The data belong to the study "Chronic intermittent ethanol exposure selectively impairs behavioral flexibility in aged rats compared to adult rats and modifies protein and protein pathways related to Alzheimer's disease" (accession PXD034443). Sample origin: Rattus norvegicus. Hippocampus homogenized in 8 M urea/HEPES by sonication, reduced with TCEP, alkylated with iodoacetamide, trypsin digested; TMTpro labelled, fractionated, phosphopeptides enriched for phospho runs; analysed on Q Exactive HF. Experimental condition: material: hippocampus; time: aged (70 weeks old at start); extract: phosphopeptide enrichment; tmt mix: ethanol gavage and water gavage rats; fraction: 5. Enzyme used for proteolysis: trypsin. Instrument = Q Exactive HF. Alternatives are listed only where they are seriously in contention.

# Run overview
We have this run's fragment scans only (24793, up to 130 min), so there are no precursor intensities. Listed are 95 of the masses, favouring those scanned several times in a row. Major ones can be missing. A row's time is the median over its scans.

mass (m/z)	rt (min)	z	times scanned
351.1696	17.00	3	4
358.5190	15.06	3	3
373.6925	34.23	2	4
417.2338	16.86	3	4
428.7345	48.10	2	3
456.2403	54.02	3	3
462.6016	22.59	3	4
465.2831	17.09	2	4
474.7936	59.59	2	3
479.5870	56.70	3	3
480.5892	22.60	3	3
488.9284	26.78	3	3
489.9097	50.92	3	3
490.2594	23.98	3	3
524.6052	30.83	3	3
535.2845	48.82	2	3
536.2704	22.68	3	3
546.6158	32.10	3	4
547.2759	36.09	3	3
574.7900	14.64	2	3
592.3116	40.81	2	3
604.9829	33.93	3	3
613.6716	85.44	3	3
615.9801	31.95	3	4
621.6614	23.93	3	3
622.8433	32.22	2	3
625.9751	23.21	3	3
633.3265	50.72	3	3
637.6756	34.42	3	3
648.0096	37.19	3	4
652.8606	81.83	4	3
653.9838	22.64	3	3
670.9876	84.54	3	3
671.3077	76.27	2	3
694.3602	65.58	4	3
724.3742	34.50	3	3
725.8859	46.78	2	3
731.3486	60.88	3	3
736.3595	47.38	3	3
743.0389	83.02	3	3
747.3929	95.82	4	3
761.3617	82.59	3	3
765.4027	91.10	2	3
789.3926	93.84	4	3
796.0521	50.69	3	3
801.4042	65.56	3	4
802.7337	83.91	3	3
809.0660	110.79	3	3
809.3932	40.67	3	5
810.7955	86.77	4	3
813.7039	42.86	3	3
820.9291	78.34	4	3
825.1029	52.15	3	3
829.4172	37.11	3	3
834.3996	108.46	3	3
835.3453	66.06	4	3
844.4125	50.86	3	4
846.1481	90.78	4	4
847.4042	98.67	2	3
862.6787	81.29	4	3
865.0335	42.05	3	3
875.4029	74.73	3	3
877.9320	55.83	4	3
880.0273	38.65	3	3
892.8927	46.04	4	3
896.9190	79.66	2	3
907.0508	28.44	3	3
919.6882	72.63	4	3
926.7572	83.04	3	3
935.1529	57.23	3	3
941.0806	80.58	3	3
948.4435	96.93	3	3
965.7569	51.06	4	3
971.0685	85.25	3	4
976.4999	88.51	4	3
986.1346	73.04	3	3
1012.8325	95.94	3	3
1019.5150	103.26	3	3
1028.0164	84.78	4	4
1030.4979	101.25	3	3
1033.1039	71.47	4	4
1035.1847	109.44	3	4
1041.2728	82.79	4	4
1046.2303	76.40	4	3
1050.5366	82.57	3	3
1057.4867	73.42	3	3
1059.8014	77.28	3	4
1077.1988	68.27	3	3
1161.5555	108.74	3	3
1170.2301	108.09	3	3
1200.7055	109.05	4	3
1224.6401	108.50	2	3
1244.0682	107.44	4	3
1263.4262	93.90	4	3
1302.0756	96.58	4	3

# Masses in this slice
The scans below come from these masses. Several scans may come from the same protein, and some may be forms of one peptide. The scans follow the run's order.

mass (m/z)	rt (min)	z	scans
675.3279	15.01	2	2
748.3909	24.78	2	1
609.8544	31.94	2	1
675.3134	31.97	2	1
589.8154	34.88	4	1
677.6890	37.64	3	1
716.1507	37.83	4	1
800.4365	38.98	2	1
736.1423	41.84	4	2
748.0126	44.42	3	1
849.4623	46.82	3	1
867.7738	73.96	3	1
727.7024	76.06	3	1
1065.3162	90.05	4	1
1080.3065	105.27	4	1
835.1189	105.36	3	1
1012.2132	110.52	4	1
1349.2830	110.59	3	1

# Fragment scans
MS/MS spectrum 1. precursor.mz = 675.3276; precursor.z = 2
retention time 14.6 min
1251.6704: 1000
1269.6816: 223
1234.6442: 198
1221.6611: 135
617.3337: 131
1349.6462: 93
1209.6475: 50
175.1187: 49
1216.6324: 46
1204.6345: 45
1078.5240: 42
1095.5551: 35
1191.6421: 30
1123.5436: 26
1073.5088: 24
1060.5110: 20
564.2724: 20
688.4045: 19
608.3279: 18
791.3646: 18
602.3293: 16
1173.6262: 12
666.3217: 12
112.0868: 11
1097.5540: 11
Match: [TMTpro]-RASS[Phospho]SGSASR
Confidence in the match: uncertain
Close rivals: [TMTpro]-RAS[Phospho]SSGSASR, outside chance
The peaks do not settle the modification site.
Annotation for the leading candidate:
prec	1349.6462
y1	175.1187
y6	564.2724
b4-H3PO4	688.4045
y9-H3PO4	791.3646
prec-H2O++	666.3217
immonium R-NH3	112.0868

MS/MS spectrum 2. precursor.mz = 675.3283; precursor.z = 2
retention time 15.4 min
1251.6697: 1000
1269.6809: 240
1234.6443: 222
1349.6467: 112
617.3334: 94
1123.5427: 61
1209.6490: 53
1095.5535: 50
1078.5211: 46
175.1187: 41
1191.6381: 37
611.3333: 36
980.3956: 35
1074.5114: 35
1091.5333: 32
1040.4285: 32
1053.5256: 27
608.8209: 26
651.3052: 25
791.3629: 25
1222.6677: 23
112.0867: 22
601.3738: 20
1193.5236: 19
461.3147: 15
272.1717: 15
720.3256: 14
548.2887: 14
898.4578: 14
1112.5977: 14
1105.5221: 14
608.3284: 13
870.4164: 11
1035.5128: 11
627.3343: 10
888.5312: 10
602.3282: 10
Match: [TMTpro]-RAS[Phospho]SSGSASR
Confidence in the match: probable
Annotation:
prec	1349.6467
y1	175.1187
y7	651.3052
y9-H3PO4	791.3629
immonium R-NH3	112.0867
b3-H3PO4	601.3738
b1	461.3147
y8-H3PO4	720.3256

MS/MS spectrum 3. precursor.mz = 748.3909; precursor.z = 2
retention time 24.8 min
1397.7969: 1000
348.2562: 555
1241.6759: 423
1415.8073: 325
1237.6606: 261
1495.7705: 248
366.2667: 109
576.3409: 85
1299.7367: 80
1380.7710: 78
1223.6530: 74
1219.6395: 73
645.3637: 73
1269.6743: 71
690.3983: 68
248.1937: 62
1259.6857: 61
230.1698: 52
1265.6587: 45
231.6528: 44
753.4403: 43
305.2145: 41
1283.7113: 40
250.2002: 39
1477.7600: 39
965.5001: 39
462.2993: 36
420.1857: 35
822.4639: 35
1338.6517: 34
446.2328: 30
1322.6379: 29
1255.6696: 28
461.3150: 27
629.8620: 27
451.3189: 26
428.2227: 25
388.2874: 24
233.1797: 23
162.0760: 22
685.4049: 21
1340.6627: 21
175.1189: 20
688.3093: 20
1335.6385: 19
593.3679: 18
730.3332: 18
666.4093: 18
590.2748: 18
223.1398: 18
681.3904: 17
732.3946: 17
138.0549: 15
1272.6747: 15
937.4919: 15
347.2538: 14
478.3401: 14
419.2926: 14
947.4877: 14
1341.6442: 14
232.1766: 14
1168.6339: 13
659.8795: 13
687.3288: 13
Match: [TMTpro]-RDS[Phospho]SGGTK[TMTpro]
Confidence in the match: probable
Annotation:
prec	1495.7705
b2	576.3409
b3-H3PO4	645.3637
y5	753.4403
cleaved tag	305.2145
y6-H3PO4	822.4639
b1	461.3150
y1	451.3189
y4	666.4093
b4-H3PO4	732.3946
y7-H3PO4	937.4919
b7-H3PO4	947.4877

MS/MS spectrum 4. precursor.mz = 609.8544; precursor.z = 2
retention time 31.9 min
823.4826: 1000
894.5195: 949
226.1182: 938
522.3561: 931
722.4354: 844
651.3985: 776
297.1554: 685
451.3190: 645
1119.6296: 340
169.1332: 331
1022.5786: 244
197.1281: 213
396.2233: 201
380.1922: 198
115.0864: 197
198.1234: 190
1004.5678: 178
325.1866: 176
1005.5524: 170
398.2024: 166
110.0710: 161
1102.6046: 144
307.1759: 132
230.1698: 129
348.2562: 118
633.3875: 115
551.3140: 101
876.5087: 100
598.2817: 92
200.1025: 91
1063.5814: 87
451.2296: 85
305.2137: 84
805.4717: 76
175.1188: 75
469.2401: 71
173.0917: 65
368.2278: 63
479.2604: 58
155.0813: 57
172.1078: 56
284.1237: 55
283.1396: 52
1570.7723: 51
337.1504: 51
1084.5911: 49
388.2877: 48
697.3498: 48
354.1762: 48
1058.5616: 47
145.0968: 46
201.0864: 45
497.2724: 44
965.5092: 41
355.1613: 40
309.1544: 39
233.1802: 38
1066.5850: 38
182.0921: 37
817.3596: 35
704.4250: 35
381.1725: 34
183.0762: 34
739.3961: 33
Match: VPQATAEAK[TMTpro]
Confidence in the match: secure
Annotation:
y5	823.4826
y6	894.5195
PQ internal	226.1182
y2	522.3561
y4	722.4354
y3	651.3985
PQA internal	297.1554
y1	451.3190
y8	1119.6296
a2	169.1332
y7	1022.5786
b2	197.1281
b4	396.2233
PQ-CO internal	198.1234
y7-H2O	1004.5678
b3	325.1866
y7-NH3	1005.5524
PQAT internal	398.2024
y8-NH3	1102.6046
b3-H2O	307.1759
y3-H2O	633.3875
y8-H2O++	551.3140
y6-H2O	876.5087
PQATAE internal	598.2817
QA internal	200.1025
cleaved tag	305.2137
y5-H2O	805.4717
PQATA internal	469.2401
AT internal	173.0917
a4	368.2278
b5-H2O	479.2604
AT-H2O internal	155.0813
QA-CO internal	172.1078
b7	697.3498
AT-CO internal	145.0968
AE internal	201.0864
b5	497.2724
y4-H2O	704.4250
AE-H2O internal	183.0762

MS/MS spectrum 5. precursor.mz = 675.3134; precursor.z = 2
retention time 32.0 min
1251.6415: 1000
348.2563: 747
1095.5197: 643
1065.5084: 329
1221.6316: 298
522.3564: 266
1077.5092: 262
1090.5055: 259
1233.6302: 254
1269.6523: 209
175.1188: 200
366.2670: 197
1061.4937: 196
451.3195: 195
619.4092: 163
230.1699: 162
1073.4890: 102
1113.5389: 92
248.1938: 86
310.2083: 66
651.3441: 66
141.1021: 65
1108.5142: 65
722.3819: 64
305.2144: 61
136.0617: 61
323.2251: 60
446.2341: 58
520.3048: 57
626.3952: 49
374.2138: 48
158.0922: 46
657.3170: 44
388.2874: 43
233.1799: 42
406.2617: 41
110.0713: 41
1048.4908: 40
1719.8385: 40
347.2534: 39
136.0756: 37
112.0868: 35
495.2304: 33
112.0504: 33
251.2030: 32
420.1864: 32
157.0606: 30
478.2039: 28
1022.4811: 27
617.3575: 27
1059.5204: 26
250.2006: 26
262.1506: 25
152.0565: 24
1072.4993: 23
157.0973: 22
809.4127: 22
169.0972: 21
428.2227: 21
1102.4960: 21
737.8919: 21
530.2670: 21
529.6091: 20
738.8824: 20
Match: [TMTpro]-TNMASS[Phospho]AQR
Confidence in the match: probable
Annotation:
y1	175.1188
b3	651.3441
b4	722.3819
cleaved tag	305.2144
b2	520.3048
y3	374.2138
y1-NH3	158.0922
b1	406.2617
immonium R-NH3	112.0868
b5	809.4127
y5-H3PO4	530.2670

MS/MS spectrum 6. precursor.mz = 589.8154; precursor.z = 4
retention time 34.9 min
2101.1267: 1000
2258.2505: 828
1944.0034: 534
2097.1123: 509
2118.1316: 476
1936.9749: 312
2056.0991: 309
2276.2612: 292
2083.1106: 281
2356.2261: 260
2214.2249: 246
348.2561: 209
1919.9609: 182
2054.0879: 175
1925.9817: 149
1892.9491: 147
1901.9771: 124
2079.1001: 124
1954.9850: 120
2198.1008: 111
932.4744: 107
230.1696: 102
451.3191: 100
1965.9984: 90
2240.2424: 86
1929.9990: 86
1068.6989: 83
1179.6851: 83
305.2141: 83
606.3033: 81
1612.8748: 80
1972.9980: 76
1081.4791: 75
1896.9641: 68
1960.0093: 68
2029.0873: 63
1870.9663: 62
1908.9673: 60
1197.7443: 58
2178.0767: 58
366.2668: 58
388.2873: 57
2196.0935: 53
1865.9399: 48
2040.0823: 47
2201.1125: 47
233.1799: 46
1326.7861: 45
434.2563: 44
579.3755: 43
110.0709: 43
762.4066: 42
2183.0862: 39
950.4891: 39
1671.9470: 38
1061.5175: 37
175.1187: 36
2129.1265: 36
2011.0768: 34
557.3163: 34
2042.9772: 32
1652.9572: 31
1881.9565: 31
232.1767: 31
Match: [TMTpro]-EGDRTS[Phospho]EEGK[TMTpro]QK[TMTpro]
Confidence in the match: uncertain
Close rivals: [TMTpro]-EGDRT[Phospho]SEEGK[TMTpro]QK[TMTpro], outside chance
The peaks do not settle the modification site.
Annotation for the leading candidate:
prec	2356.2261
b6-H3PO4	932.4744
y1	451.3191
y4	1068.6989
cleaved tag	305.2141
b3	606.3033
y5	1197.7443
y6	1326.7861
b1	434.2563
y2	579.3755
b4	762.4066
b7-H3PO4	1061.5175
y9-H3PO4	1652.9572

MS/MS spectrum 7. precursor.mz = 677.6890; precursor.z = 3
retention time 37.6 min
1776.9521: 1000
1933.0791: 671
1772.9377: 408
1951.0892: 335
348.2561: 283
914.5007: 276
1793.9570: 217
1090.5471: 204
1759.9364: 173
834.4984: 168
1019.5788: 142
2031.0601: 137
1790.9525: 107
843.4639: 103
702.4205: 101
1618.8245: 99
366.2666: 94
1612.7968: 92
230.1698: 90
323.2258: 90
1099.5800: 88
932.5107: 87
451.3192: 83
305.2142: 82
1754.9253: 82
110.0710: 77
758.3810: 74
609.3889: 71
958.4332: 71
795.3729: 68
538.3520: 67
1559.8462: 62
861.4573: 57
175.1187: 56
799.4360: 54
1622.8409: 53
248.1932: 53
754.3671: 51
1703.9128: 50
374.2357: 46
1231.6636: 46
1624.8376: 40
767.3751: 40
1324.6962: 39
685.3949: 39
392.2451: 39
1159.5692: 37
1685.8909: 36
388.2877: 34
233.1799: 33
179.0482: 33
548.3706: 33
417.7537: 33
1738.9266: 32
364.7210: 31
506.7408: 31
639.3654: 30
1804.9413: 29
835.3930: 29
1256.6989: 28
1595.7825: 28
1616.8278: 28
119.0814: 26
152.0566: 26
Match: [TMTpro]-ST[Phospho]ARPN[Deamidated]GQPQASK[TMTpro]
Confidence in the match: favoured
Annotation:
b6-H3PO4	914.5007
y5	834.4984
y7	1019.5788
prec	2031.0601
b4-H3PO4	702.4205
b8-H3PO4	1099.5800
y1	451.3192
cleaved tag	305.2142
y3	609.3889
y2	538.3520
y9	1231.6636
b10-H3PO4	1324.6962
b1	392.2451
y5++	417.7537
b6++	506.7408

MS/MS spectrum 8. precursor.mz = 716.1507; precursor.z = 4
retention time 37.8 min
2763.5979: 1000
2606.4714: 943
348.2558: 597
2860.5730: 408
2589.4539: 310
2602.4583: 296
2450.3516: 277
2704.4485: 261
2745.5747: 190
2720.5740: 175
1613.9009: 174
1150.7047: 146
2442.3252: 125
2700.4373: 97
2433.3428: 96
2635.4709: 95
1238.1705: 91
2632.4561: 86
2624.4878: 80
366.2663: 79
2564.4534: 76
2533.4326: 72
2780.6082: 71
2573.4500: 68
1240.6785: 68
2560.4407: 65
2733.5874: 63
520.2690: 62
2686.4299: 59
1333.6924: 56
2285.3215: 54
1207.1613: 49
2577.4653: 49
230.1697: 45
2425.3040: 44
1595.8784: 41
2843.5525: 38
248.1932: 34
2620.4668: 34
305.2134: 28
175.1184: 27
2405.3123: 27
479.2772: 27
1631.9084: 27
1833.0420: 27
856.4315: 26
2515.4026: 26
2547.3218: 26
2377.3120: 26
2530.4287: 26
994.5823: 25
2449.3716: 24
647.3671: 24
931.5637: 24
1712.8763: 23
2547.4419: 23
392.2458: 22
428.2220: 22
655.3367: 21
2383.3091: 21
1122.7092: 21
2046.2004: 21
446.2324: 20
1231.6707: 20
Match: [TMTpro]-SSPAAK[TMTpro]PGSTPSRPSS[Phospho]AK[TMTpro]R
Confidence in the match: uncertain
Close rivals: [TMTpro]-SSPAAK[TMTpro]PGSTPSRPS[Phospho]SAK[TMTpro]R, uncertain
The peaks do not settle the modification site.
Annotation for the leading candidate:
y13-H3PO4	1613.9009
b6	1150.7047
y17-H3PO4	2285.3215
cleaved tag	305.2134
y1	175.1184
b2	479.2772
b13	1833.0420
b4	647.3671
y6-H3PO4	931.5637
b1	392.2458
y17	2383.3091
a6	1122.7092
y14-H3PO4	2046.2004

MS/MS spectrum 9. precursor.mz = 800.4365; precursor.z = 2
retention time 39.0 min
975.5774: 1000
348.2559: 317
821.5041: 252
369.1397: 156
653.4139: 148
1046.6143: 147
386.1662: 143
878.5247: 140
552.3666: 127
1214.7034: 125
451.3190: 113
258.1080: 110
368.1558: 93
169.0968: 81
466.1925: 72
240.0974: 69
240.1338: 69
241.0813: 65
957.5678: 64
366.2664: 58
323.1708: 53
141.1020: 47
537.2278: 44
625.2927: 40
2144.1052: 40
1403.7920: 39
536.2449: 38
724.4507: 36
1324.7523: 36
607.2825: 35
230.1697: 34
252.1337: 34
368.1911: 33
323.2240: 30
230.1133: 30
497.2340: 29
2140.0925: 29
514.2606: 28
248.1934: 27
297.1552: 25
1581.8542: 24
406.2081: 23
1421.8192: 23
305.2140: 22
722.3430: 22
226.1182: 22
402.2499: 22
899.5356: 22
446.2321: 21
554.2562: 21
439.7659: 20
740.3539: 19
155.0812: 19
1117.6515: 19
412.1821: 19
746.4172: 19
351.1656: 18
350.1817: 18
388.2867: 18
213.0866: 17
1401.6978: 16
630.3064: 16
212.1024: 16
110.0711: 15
Match: QEQPAAPGPATTK[TMTpro]
Confidence in the match: secure
Annotation:
y7	975.5774
y5	821.5041
b3-NH3	369.1397
y3	653.4139
y8	1046.6143
b3	386.1662
y6	878.5247
y2	552.3666
y10	1214.7034
y1	451.3190
b2	258.1080
b3-H2O	368.1558
PA internal	169.0968
b4-NH3	466.1925
b2-H2O	240.0974
PAA internal	240.1338
b2-NH3	241.0813
y7-H2O	957.5678
APGP internal	323.1708
PA-CO internal	141.1020
b5-NH3	537.2278
b6	625.2927
b5-H2O	536.2449
y4	724.4507
y11-H2O	1324.7523
b6-H2O	607.2825
PGP internal	252.1337
QPAA internal	368.1911
a2	230.1133
QPA internal	297.1552
cleaved tag	305.2140
b7	722.3430
QP internal	226.1182
b5	554.2562
y6++	439.7659
PG internal	155.0812
y9	1117.6515

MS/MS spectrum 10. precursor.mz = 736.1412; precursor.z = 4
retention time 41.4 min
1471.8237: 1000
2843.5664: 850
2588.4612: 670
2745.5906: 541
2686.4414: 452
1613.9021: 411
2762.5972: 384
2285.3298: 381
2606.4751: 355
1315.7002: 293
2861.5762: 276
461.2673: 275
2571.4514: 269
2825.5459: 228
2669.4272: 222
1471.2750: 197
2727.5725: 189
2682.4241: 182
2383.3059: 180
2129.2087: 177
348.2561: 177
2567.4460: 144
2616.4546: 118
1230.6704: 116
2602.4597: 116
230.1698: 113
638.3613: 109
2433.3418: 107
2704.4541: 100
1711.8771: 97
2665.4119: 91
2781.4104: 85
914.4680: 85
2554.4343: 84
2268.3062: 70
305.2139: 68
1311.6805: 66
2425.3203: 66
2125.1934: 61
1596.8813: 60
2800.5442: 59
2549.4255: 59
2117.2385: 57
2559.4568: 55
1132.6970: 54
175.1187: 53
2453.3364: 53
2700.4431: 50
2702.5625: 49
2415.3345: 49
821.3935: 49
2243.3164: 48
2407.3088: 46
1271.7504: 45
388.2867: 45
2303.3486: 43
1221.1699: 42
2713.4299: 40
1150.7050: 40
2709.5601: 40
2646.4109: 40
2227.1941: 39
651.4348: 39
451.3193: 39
Match: [TMTpro]-SS[Phospho]PAAK[TMTpro]PGSTPS[Phospho]RPSSAK[TMTpro]R
Confidence in the match: outside chance
Close rivals: [TMTpro]-SS[Phospho]PAAK[TMTpro]PGSTPSRPSS[Phospho]AK[TMTpro]R, outside chance; [TMTpro]-SS[Phospho]PAAK[TMTpro]PGSTPSRPS[Phospho]SAK[TMTpro]R, outside chance; [TMTpro]-SS[Phospho]PAAK[TMTpro]PGST[Phospho]PSRPSSAK[TMTpro]R, outside chance
The peaks do not settle the modification site.
Annotation for the leading candidate:
y13-H3PO4	1613.9021
y17-H3PO4	2285.3298
b2-H3PO4	461.2673
b18-H3PO4	2669.4272
prec++	1471.2750
y17	2383.3059
b6	1230.6704
y13	1711.8771
cleaved tag	305.2139
y15-H3PO4	2117.2385
b6-H3PO4	1132.6970
y1	175.1187
y9-H3PO4	1271.7504

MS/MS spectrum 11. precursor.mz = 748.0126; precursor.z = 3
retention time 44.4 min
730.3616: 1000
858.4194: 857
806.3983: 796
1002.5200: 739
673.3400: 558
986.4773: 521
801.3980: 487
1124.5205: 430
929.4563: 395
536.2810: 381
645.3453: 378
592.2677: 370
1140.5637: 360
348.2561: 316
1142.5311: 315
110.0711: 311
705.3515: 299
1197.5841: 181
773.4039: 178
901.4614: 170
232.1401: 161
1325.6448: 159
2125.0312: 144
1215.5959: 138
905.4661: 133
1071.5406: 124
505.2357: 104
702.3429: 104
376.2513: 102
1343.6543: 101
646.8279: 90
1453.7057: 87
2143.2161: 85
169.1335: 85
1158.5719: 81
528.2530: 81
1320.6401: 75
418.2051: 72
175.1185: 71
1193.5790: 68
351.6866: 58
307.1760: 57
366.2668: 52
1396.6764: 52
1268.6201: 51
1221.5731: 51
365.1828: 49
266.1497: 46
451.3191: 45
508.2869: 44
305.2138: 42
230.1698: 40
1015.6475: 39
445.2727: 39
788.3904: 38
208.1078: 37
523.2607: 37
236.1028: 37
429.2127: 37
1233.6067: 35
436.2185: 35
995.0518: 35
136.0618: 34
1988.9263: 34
Match: [TMTpro]-AC[Carbamidomethyl]HGAGAGSS[Phospho]PVTLSSGEGR
Confidence in the match: probable
Close rivals: [TMTpro]-AC[Carbamidomethyl]HGAGAGS[Phospho]SPVTLSSGEGR, outside chance
The peaks do not settle the modification site.
Annotation for the leading candidate:
b4	730.3616
b6	858.4194
y8	806.3983
y10	1002.5200
b3	673.3400
b8	986.4773
b5	801.3980
b7	929.4563
b2	536.2810
a3	645.3453
y6	592.2677
a1	348.2561
b10-H3PO4	1142.5311
immonium H	110.0711
y7	705.3515
a5	773.4039
a7	901.4614
y2	232.1401
y13-H3PO4	1215.5959
y9	905.4661
y11-H3PO4	1071.5406
y5	505.2357
b1	376.2513
y15-H3PO4	1343.6543
y12-H3PO4	1158.5719
b9-H2O++	528.2530
y4	418.2051
y1	175.1185
a2	508.2869
cleaved tag	305.2138
y8-H2O	788.3904

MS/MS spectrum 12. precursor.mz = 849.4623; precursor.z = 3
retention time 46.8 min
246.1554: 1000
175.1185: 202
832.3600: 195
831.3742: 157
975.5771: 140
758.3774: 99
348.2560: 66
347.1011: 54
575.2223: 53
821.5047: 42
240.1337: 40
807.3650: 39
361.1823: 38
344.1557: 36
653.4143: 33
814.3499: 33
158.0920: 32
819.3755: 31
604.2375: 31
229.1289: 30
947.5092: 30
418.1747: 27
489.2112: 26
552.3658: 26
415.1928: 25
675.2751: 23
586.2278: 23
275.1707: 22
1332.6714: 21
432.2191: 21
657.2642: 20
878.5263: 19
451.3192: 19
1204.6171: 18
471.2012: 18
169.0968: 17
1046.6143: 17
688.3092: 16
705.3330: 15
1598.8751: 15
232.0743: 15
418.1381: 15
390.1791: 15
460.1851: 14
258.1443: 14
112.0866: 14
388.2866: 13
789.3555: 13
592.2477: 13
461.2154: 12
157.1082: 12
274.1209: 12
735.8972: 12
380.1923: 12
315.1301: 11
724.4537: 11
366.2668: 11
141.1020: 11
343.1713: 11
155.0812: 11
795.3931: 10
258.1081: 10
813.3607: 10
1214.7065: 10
Compared with scan 9, the neutral mass is about 946.51 Da heavier. Recurring here: that scan's y2, y3, y4, y5, y6, y7, y8 and y10. Moved by the same mass: scan 9's b2 to 1204.6171 (b8 here), b3 to 1332.6714 (b9 here).
Match: DAQAEK[TMTpro]QEQPAAPGPATTK[TMTpro]
Confidence in the match: probable
Annotation:
y7	975.5771
y5	821.5047
y3	653.4143
b6	947.5092
y2	552.3658
b9	1332.6714
y6	878.5263
y1	451.3192
b8	1204.6171
y8	1046.6143
b3	315.1301
y4	724.4537
y10	1214.7065

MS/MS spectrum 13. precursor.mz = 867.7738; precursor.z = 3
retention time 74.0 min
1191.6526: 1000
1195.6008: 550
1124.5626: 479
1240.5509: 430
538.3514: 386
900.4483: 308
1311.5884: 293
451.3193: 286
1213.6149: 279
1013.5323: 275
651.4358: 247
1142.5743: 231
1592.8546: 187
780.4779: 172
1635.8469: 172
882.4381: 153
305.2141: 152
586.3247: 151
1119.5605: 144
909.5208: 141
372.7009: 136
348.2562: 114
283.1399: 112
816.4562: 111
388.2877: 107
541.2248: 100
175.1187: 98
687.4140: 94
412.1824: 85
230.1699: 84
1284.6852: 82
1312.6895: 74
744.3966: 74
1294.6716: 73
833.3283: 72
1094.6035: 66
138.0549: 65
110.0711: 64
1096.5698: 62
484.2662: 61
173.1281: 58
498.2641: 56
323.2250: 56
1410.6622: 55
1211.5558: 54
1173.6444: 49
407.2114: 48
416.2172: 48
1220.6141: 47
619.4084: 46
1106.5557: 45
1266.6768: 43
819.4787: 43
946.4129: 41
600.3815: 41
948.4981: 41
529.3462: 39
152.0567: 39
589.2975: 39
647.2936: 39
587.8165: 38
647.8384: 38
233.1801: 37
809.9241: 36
Match: [TMTpro]-GSHGTS[Phospho]SLEAVPGQEELSK[TMTpro]
Confidence in the match: uncertain
Close rivals: [TMTpro]-GSHGTSS[Phospho]LEAVPGQEELSK[TMTpro], uncertain
The peaks do not settle the modification site.
Annotation for the leading candidate:
y8	1191.6526
b9	1240.5509
y2	538.3514
b7-H3PO4	900.4483
b10	1311.5884
y1	451.3193
b10-H3PO4	1213.6149
b8-H3PO4	1013.5323
y3	651.4358
b9-H3PO4	1142.5743
y4	780.4779
cleaved tag	305.2141
b3	586.3247
y5	909.5208
b5++	372.7009
PGQ internal	283.1399
PGQEE internal	541.2248
PGQE internal	412.1824
b11-H3PO4	1312.6895
b5	744.3966
y7	1094.6035
immonium H	110.0711
b11	1410.6622
y8-H2O	1173.6444
b6-H3PO4++	407.2114
b10-H2O++	647.2936
y8-NH3++	587.8165

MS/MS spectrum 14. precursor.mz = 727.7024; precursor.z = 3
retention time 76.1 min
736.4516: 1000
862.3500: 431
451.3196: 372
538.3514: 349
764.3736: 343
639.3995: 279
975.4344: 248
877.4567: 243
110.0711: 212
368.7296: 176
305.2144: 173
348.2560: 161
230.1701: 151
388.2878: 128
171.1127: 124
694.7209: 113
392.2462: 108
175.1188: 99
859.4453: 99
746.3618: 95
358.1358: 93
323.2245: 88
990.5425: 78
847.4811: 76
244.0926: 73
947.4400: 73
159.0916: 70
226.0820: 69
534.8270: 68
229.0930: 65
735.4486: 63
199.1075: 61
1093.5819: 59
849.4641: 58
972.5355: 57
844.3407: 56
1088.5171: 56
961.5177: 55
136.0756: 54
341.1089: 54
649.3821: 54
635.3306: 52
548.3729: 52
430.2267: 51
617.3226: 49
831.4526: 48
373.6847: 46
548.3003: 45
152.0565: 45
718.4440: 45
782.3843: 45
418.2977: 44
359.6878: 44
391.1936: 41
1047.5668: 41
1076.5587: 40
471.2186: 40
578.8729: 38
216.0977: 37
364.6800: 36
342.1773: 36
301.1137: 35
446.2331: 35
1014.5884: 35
Match: [TMTpro]-SSS[Phospho]SEILGGNEPTSK[TMTpro]
Confidence in the match: uncertain
Close rivals: [TMTpro]-SS[Phospho]SSEILGGNEPTSK[TMTpro], uncertain; [TMTpro]-SSSS[Phospho]EILGGNEPTSK[TMTpro], outside chance
The peaks do not settle the modification site.
Annotation for the leading candidate:
y4	736.4516
b5	862.3500
y1	451.3196
y2	538.3514
b5-H3PO4	764.3736
y3	639.3995
b6	975.4344
b6-H3PO4	877.4567
y4++	368.7296
cleaved tag	305.2144
LG internal	171.1127
b1	392.2462
GGNE internal	358.1358
b7-H3PO4	990.5425
y5-H2O	847.4811
NE internal	244.0926
a6	947.4400
NE-H2O internal	226.0820
GGN internal	229.0930
PT internal	199.1075
y8	1093.5819
b5-H2O	844.3407
b7	1088.5171
y6-H2O	961.5177
b4-H3PO4	635.3306
b3-H3PO4	548.3003
y4-H2O	718.4440
b8-H3PO4	1047.5668
y8-NH3	1076.5587
NE-CO internal	216.0977
LGGN internal	342.1773
GNE internal	301.1137

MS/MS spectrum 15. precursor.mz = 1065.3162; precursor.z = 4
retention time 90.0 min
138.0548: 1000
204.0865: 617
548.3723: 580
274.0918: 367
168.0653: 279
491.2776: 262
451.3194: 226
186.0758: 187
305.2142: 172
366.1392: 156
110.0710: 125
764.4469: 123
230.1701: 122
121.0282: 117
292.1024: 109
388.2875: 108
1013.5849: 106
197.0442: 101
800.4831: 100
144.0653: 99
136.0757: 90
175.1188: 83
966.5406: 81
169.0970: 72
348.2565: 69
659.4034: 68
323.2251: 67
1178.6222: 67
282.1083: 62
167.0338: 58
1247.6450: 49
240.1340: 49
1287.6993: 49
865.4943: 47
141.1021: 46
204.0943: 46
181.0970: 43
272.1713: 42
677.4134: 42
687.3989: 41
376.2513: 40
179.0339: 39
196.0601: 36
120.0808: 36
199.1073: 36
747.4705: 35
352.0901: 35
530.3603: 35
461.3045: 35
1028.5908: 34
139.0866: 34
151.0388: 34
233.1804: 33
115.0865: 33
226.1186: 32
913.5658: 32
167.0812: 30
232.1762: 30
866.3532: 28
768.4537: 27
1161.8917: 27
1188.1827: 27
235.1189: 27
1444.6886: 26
Match: [TMTpro]-ADPVLLNNHSNLK[TMTpro]PAPTVPAAPSS[Phospho]PDTTSEPK[TMTpro]
Confidence in the match: favoured
Close rivals: [TMTpro]-ADPVLLNNHS[Phospho]NLK[TMTpro]PAPTVPAAPSSPDTTSEPK[TMTpro], outside chance; [TMTpro]-ADPVLLNNHSNLK[TMTpro]PAPTVPAAPS[Phospho]SPDTTSEPK[TMTpro], outside chance
The peaks do not settle the modification site.
Annotation for the leading candidate:
y2	548.3723
b2	491.2776
y1	451.3194
cleaved tag	305.2142
immonium H	110.0710
y4	764.4469
b5	800.4831
y6	966.5406
a1	348.2565
y3-H2O	659.4034
y8	1178.6222
y9-H3PO4	1247.6450
PAA internal	240.1340
y5	865.4943
y3	677.4134
b4	687.3989
b1	376.2513
SNLK[TMTpro] internal	747.4705
PSS[Phospho] internal	352.0901
y2-H2O	530.3603
b6	913.5658

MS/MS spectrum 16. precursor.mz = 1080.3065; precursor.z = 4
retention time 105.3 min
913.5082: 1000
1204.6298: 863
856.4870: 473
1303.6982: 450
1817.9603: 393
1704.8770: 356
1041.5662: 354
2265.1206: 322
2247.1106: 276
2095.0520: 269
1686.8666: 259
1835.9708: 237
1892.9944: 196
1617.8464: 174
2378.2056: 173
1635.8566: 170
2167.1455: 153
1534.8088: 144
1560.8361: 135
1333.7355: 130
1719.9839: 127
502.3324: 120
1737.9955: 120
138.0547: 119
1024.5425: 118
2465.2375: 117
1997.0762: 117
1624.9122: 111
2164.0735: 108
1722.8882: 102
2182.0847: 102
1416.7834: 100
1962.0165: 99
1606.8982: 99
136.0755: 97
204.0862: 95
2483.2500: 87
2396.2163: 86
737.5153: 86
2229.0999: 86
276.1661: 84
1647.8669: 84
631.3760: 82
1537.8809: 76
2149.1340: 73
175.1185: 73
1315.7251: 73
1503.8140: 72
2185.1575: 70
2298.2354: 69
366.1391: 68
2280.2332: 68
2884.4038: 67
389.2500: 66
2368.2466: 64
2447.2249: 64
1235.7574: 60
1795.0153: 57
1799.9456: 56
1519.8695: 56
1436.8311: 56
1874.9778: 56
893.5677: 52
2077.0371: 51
Match: [TMTpro]-K[TMTpro]SS[Phospho]LTQSNTSLGSDSTLSSTSGSLVYQGPGAELLTR
Confidence in the match: uncertain
Close rivals: [TMTpro]-K[TMTpro]S[Phospho]SLTQSNTSLGSDSTLSSTSGSLVYQGPGAELLTR, outside chance; [TMTpro]-K[TMTpro]SSLT[Phospho]QSNTSLGSDSTLSSTSGSLVYQGPGAELLTR, outside chance
The peaks do not settle the modification site.
Annotation for the leading candidate:
y9	913.5082
y11	1204.6298
y8	856.4870
y12	1303.6982
b11-H2O	1817.9603
b10-H2O	1704.8770
y10	1041.5662
b16-H2O	2265.1206
b14	2095.0520
b11	1835.9708
b12	1892.9944
b9-H2O	1617.8464
b17-H2O	2378.2056
b9	1635.8566
b8	1534.8088
y15	1560.8361
b6	1333.7355
y4	502.3324
b11-H3PO4	1737.9955
y10-NH3	1024.5425
b18-H2O	2465.2375
b14-H3PO4	1997.0762
b10-H3PO4	1624.9122
b15-H2O	2164.0735
b10	1722.8882
b15	2182.0847
y13	1416.7834
b13-H2O	1962.0165
immonium Y	136.0755
b18	2483.2500
b17	2396.2163
b1	737.5153
y2	276.1661
y16	1647.8669
y5	631.3760
b9-H3PO4	1537.8809
y1	175.1185
b6-H2O	1315.7251
y14	1503.8140
b16-H3PO4	2185.1575
b17-H3PO4	2298.2354
b23-H2O	2884.4038
y3	389.2500
b6-H3PO4	1235.7574
b12-H3PO4	1795.0153
b8-H3PO4	1436.8311
b12-H2O	1874.9778
b3-H3PO4	893.5677
b14-H2O	2077.0371

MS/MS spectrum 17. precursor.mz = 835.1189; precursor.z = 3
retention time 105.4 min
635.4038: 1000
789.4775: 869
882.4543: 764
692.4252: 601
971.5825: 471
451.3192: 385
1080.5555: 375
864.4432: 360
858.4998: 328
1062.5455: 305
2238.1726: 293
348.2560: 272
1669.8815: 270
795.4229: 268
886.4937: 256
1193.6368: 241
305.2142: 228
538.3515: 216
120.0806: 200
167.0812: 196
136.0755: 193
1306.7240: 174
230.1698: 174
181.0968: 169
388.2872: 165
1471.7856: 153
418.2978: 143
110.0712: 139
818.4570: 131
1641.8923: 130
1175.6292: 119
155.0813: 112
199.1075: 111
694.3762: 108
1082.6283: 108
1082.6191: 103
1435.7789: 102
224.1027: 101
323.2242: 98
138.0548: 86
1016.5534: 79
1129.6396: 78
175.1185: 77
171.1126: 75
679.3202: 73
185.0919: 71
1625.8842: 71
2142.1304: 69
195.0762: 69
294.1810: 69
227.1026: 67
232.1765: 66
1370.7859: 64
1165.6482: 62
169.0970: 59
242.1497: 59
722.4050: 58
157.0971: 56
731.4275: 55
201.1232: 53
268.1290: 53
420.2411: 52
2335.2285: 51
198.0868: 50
Match: [TMTpro]-IM[Oxidation]ETSPTLLQIS[Phospho]PGPSK[TMTpro]
Confidence in the match: secure
Annotation:
y3	635.4038
y5	789.4775
b5	882.4543
y4	692.4252
y7-H3PO4	971.5825
y1	451.3192
b7	1080.5555
b5-H2O	864.4432
y6-H3PO4	858.4998
b7-H2O	1062.5455
b4	795.4229
b8	1193.6368
cleaved tag	305.2142
y2	538.3515
SP-H2O internal	167.0812
b9	1306.7240
PT-H2O internal	181.0968
b1	418.2978
b5-CH4SO	818.4570
b8-H2O	1175.6292
PG internal	155.0813
PT internal	199.1075
b3	694.3762
b7-CH4SO	1016.5534
b8-CH4SO	1129.6396
PT-CO internal	171.1126
SP internal	185.0919
b10-CH4SO	1370.7859
a8	1165.6482
LQ internal	242.1497
SP-CO internal	157.0971
b4-CH4SO	731.4275

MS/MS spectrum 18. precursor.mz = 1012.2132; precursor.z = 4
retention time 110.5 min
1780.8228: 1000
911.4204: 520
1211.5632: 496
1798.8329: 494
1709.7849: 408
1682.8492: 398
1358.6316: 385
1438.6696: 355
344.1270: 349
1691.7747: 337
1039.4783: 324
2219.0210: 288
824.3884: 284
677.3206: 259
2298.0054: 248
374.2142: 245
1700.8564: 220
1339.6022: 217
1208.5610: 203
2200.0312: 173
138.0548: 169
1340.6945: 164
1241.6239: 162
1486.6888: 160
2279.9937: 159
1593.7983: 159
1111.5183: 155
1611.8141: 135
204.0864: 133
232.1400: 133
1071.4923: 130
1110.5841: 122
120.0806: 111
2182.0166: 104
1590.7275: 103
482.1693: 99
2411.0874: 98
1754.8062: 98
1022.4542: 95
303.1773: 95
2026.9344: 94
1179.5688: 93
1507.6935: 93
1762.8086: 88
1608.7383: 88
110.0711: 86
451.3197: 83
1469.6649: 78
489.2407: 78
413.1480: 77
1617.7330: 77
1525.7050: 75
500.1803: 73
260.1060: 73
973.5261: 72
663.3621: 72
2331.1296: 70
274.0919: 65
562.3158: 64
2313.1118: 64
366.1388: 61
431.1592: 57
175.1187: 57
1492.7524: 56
Match: [TMTpro]-STST[Phospho]PNVHMVSTTAPMDSSLMQFTAQSFSTDAAGR
Confidence in the match: outside chance
Close rivals: [TMTpro]-STS[Phospho]TPNVHMVSTTAPMDSSLMQFTAQSFSTDAAGR, outside chance; [TMTpro]-ST[Phospho]STPNVHMVSTTAPMDSSLMQFTAQSFSTDAAGR, outside chance; [TMTpro]-S[Phospho]TSTPNVHMVSTTAPMDSSLMQFTAQSFSTDAAGR, outside chance
The peaks do not settle the modification site.
Annotation for the leading candidate:
b14-H2O	1780.8228
y9	911.4204
y12	1211.5632
b14	1798.8329
b13-H2O	1709.7849
y13	1358.6316
b10	1438.6696
PMD internal	344.1270
y10	1039.4783
y8	824.3884
y7	677.3206
b19-H2O	2298.0054
y4	374.2142
b14-H3PO4	1700.8564
b9	1339.6022
b8	1208.5610
b10-H3PO4	1340.6945
b9-H3PO4	1241.6239
y14	1486.6888
y2	232.1400
b8-H3PO4	1110.5841
immonium F	120.0806
b20-H2O	2411.0874
y10-NH3	1022.4542
y3	303.1773
b16	2026.9344
b11-H2O	1507.6935
b12-H2O	1608.7383
immonium H	110.0711
y14-NH3	1469.6649
y5	489.2407
y15	1617.7330
b11	1525.7050
MQ internal	260.1060
b7-H3PO4	973.5261
b4-H3PO4	663.3621
b20-H3PO4	2331.1296
b3-H2O	562.3158
PMDS internal	431.1592
y1	175.1187

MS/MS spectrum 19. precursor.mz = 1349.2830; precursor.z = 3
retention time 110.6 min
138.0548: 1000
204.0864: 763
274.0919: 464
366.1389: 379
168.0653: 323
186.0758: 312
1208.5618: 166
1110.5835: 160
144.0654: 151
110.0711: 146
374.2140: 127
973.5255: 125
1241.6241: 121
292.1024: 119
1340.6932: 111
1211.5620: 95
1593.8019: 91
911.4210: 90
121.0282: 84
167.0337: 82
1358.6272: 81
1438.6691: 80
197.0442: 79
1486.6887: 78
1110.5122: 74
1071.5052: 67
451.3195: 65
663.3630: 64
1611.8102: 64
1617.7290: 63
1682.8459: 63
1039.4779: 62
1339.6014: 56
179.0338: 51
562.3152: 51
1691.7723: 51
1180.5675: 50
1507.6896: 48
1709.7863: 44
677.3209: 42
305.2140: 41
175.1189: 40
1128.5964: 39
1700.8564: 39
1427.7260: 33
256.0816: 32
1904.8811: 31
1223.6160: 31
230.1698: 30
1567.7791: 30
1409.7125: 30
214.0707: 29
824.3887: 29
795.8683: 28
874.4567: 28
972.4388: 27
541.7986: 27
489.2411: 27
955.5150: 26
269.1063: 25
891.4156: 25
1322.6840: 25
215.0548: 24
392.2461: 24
Match: [TMTpro]-STST[Phospho]PNVHMVSTTAPMDSSLMQFTAQSFSTDAAGR
Confidence in the match: uncertain
Close rivals: [TMTpro]-STS[Phospho]TPNVHMVSTTAPMDSSLMQFTAQSFSTDAAGR, uncertain; [TMTpro]-ST[Phospho]STPNVHMVSTTAPMDSSLMQFTAQSFSTDAAGR, outside chance
The peaks do not settle the modification site.
Annotation for the leading candidate:
b8	1208.5618
b8-H3PO4	1110.5835
immonium H	110.0711
y4	374.2140
b7-H3PO4	973.5255
b9-H3PO4	1241.6241
b10-H3PO4	1340.6932
y12	1211.5620
y9	911.4210
y13	1358.6272
b10	1438.6691
y14	1486.6887
y11	1110.5122
b7	1071.5052
b4-H3PO4	663.3630
y15	1617.7290
y10	1039.4779
b9	1339.6014
b3-H2O	562.3152
a8	1180.5675
b11-H2O	1507.6896
b13-H2O	1709.7863
y7	677.3209
cleaved tag	305.2140
y1	175.1189
b14-H3PO4	1700.8564
b11-H3PO4	1427.7260
y18	1904.8811
y8	824.3887
b6-H3PO4	874.4567
b6	972.4388
y5	489.2411
b14-NH3++	891.4156
b1	392.2461

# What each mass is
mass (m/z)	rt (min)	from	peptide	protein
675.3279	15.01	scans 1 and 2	[TMTpro]-RAS[Phospho]SSGSASR	Mapre2
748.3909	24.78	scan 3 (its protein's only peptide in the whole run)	[TMTpro]-RDS[Phospho]SGGTK[TMTpro]	Prkab1 (rests on one peptide)
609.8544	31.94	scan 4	VPQATAEAK[TMTpro]	Cend1
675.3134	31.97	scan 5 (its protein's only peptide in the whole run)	[TMTpro]-TNMASS[Phospho]AQR	Cetn2 (rests on one peptide)
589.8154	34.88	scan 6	[TMTpro]-EGDRTS[Phospho]EEGK[TMTpro]QK[TMTpro] (site uncertain)	Huwe1
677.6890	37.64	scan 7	[TMTpro]-ST[Phospho]ARPN[Deamidated]GQPQASK[TMTpro] (uncertain)	Rab5b, if the peptide is right
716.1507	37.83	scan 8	[TMTpro]-SSPAAK[TMTpro]PGSTPSRPSS[Phospho]AK[TMTpro]R (only a guess)	Mapre2, if the peptide is right
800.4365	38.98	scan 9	QEQPAAPGPATTK[TMTpro]	Cend1
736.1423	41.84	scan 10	[TMTpro]-SS[Phospho]PAAK[TMTpro]PGSTPS[Phospho]RPSSAK[TMTpro]R (only a guess)	Mapre2, if the peptide is right
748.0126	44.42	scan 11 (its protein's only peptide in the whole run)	[TMTpro]-AC[Carbamidomethyl]HGAGAGSS[Phospho]PVTLSSGEGR (site uncertain)	Dcp1b (rests on one peptide)
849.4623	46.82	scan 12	DAQAEK[TMTpro]QEQPAAPGPATTK[TMTpro]	Cend1
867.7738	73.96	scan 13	[TMTpro]-GSHGTS[Phospho]SLEAVPGQEELSK[TMTpro] (site uncertain)	Rab11fip5
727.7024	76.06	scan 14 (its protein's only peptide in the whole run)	[TMTpro]-SSS[Phospho]SEILGGNEPTSK[TMTpro] (site uncertain)	Rpgr (rests on one peptide)
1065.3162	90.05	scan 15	[TMTpro]-ADPVLLNNHSNLK[TMTpro]PAPTVPAAPSS[Phospho]PDTTSEPK[TMTpro] (site uncertain)	Cend1
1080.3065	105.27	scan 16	[TMTpro]-K[TMTpro]SS[Phospho]LTQSNTSLGSDSTLSSTSGSLVYQGPGAELLTR (site uncertain)	Rab11fip5
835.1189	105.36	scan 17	[TMTpro]-IM[Oxidation]ETSPTLLQIS[Phospho]PGPSK[TMTpro]	Rab11fip5
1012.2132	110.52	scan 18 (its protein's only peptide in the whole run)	[TMTpro]-STST[Phospho]PNVHMVSTTAPMDSSLMQFTAQSFSTDAAGR (site uncertain)	Araf (rests on one peptide)
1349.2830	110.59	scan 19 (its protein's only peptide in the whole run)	[TMTpro]-STST[Phospho]PNVHMVSTTAPMDSSLMQFTAQSFSTDAAGR (site uncertain)	Araf (rests on one peptide)

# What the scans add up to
- Scans 4, 9, 12 and 15: 4 peptides of Cell cycle exit and neuronal differentiation protein 1 (Cend1, Q5FVI4). These scans cover residues 17-25, 43-61 and 67-98 of its 149 residues.
- Scans 13, 16 and 17: 3 peptides of Rab11 family-interacting protein 5 (Rab11fip5, A0A0G2K1W1). These scans cover residues 242-277, 389-407 and 1301-1317 of its 1317 residues.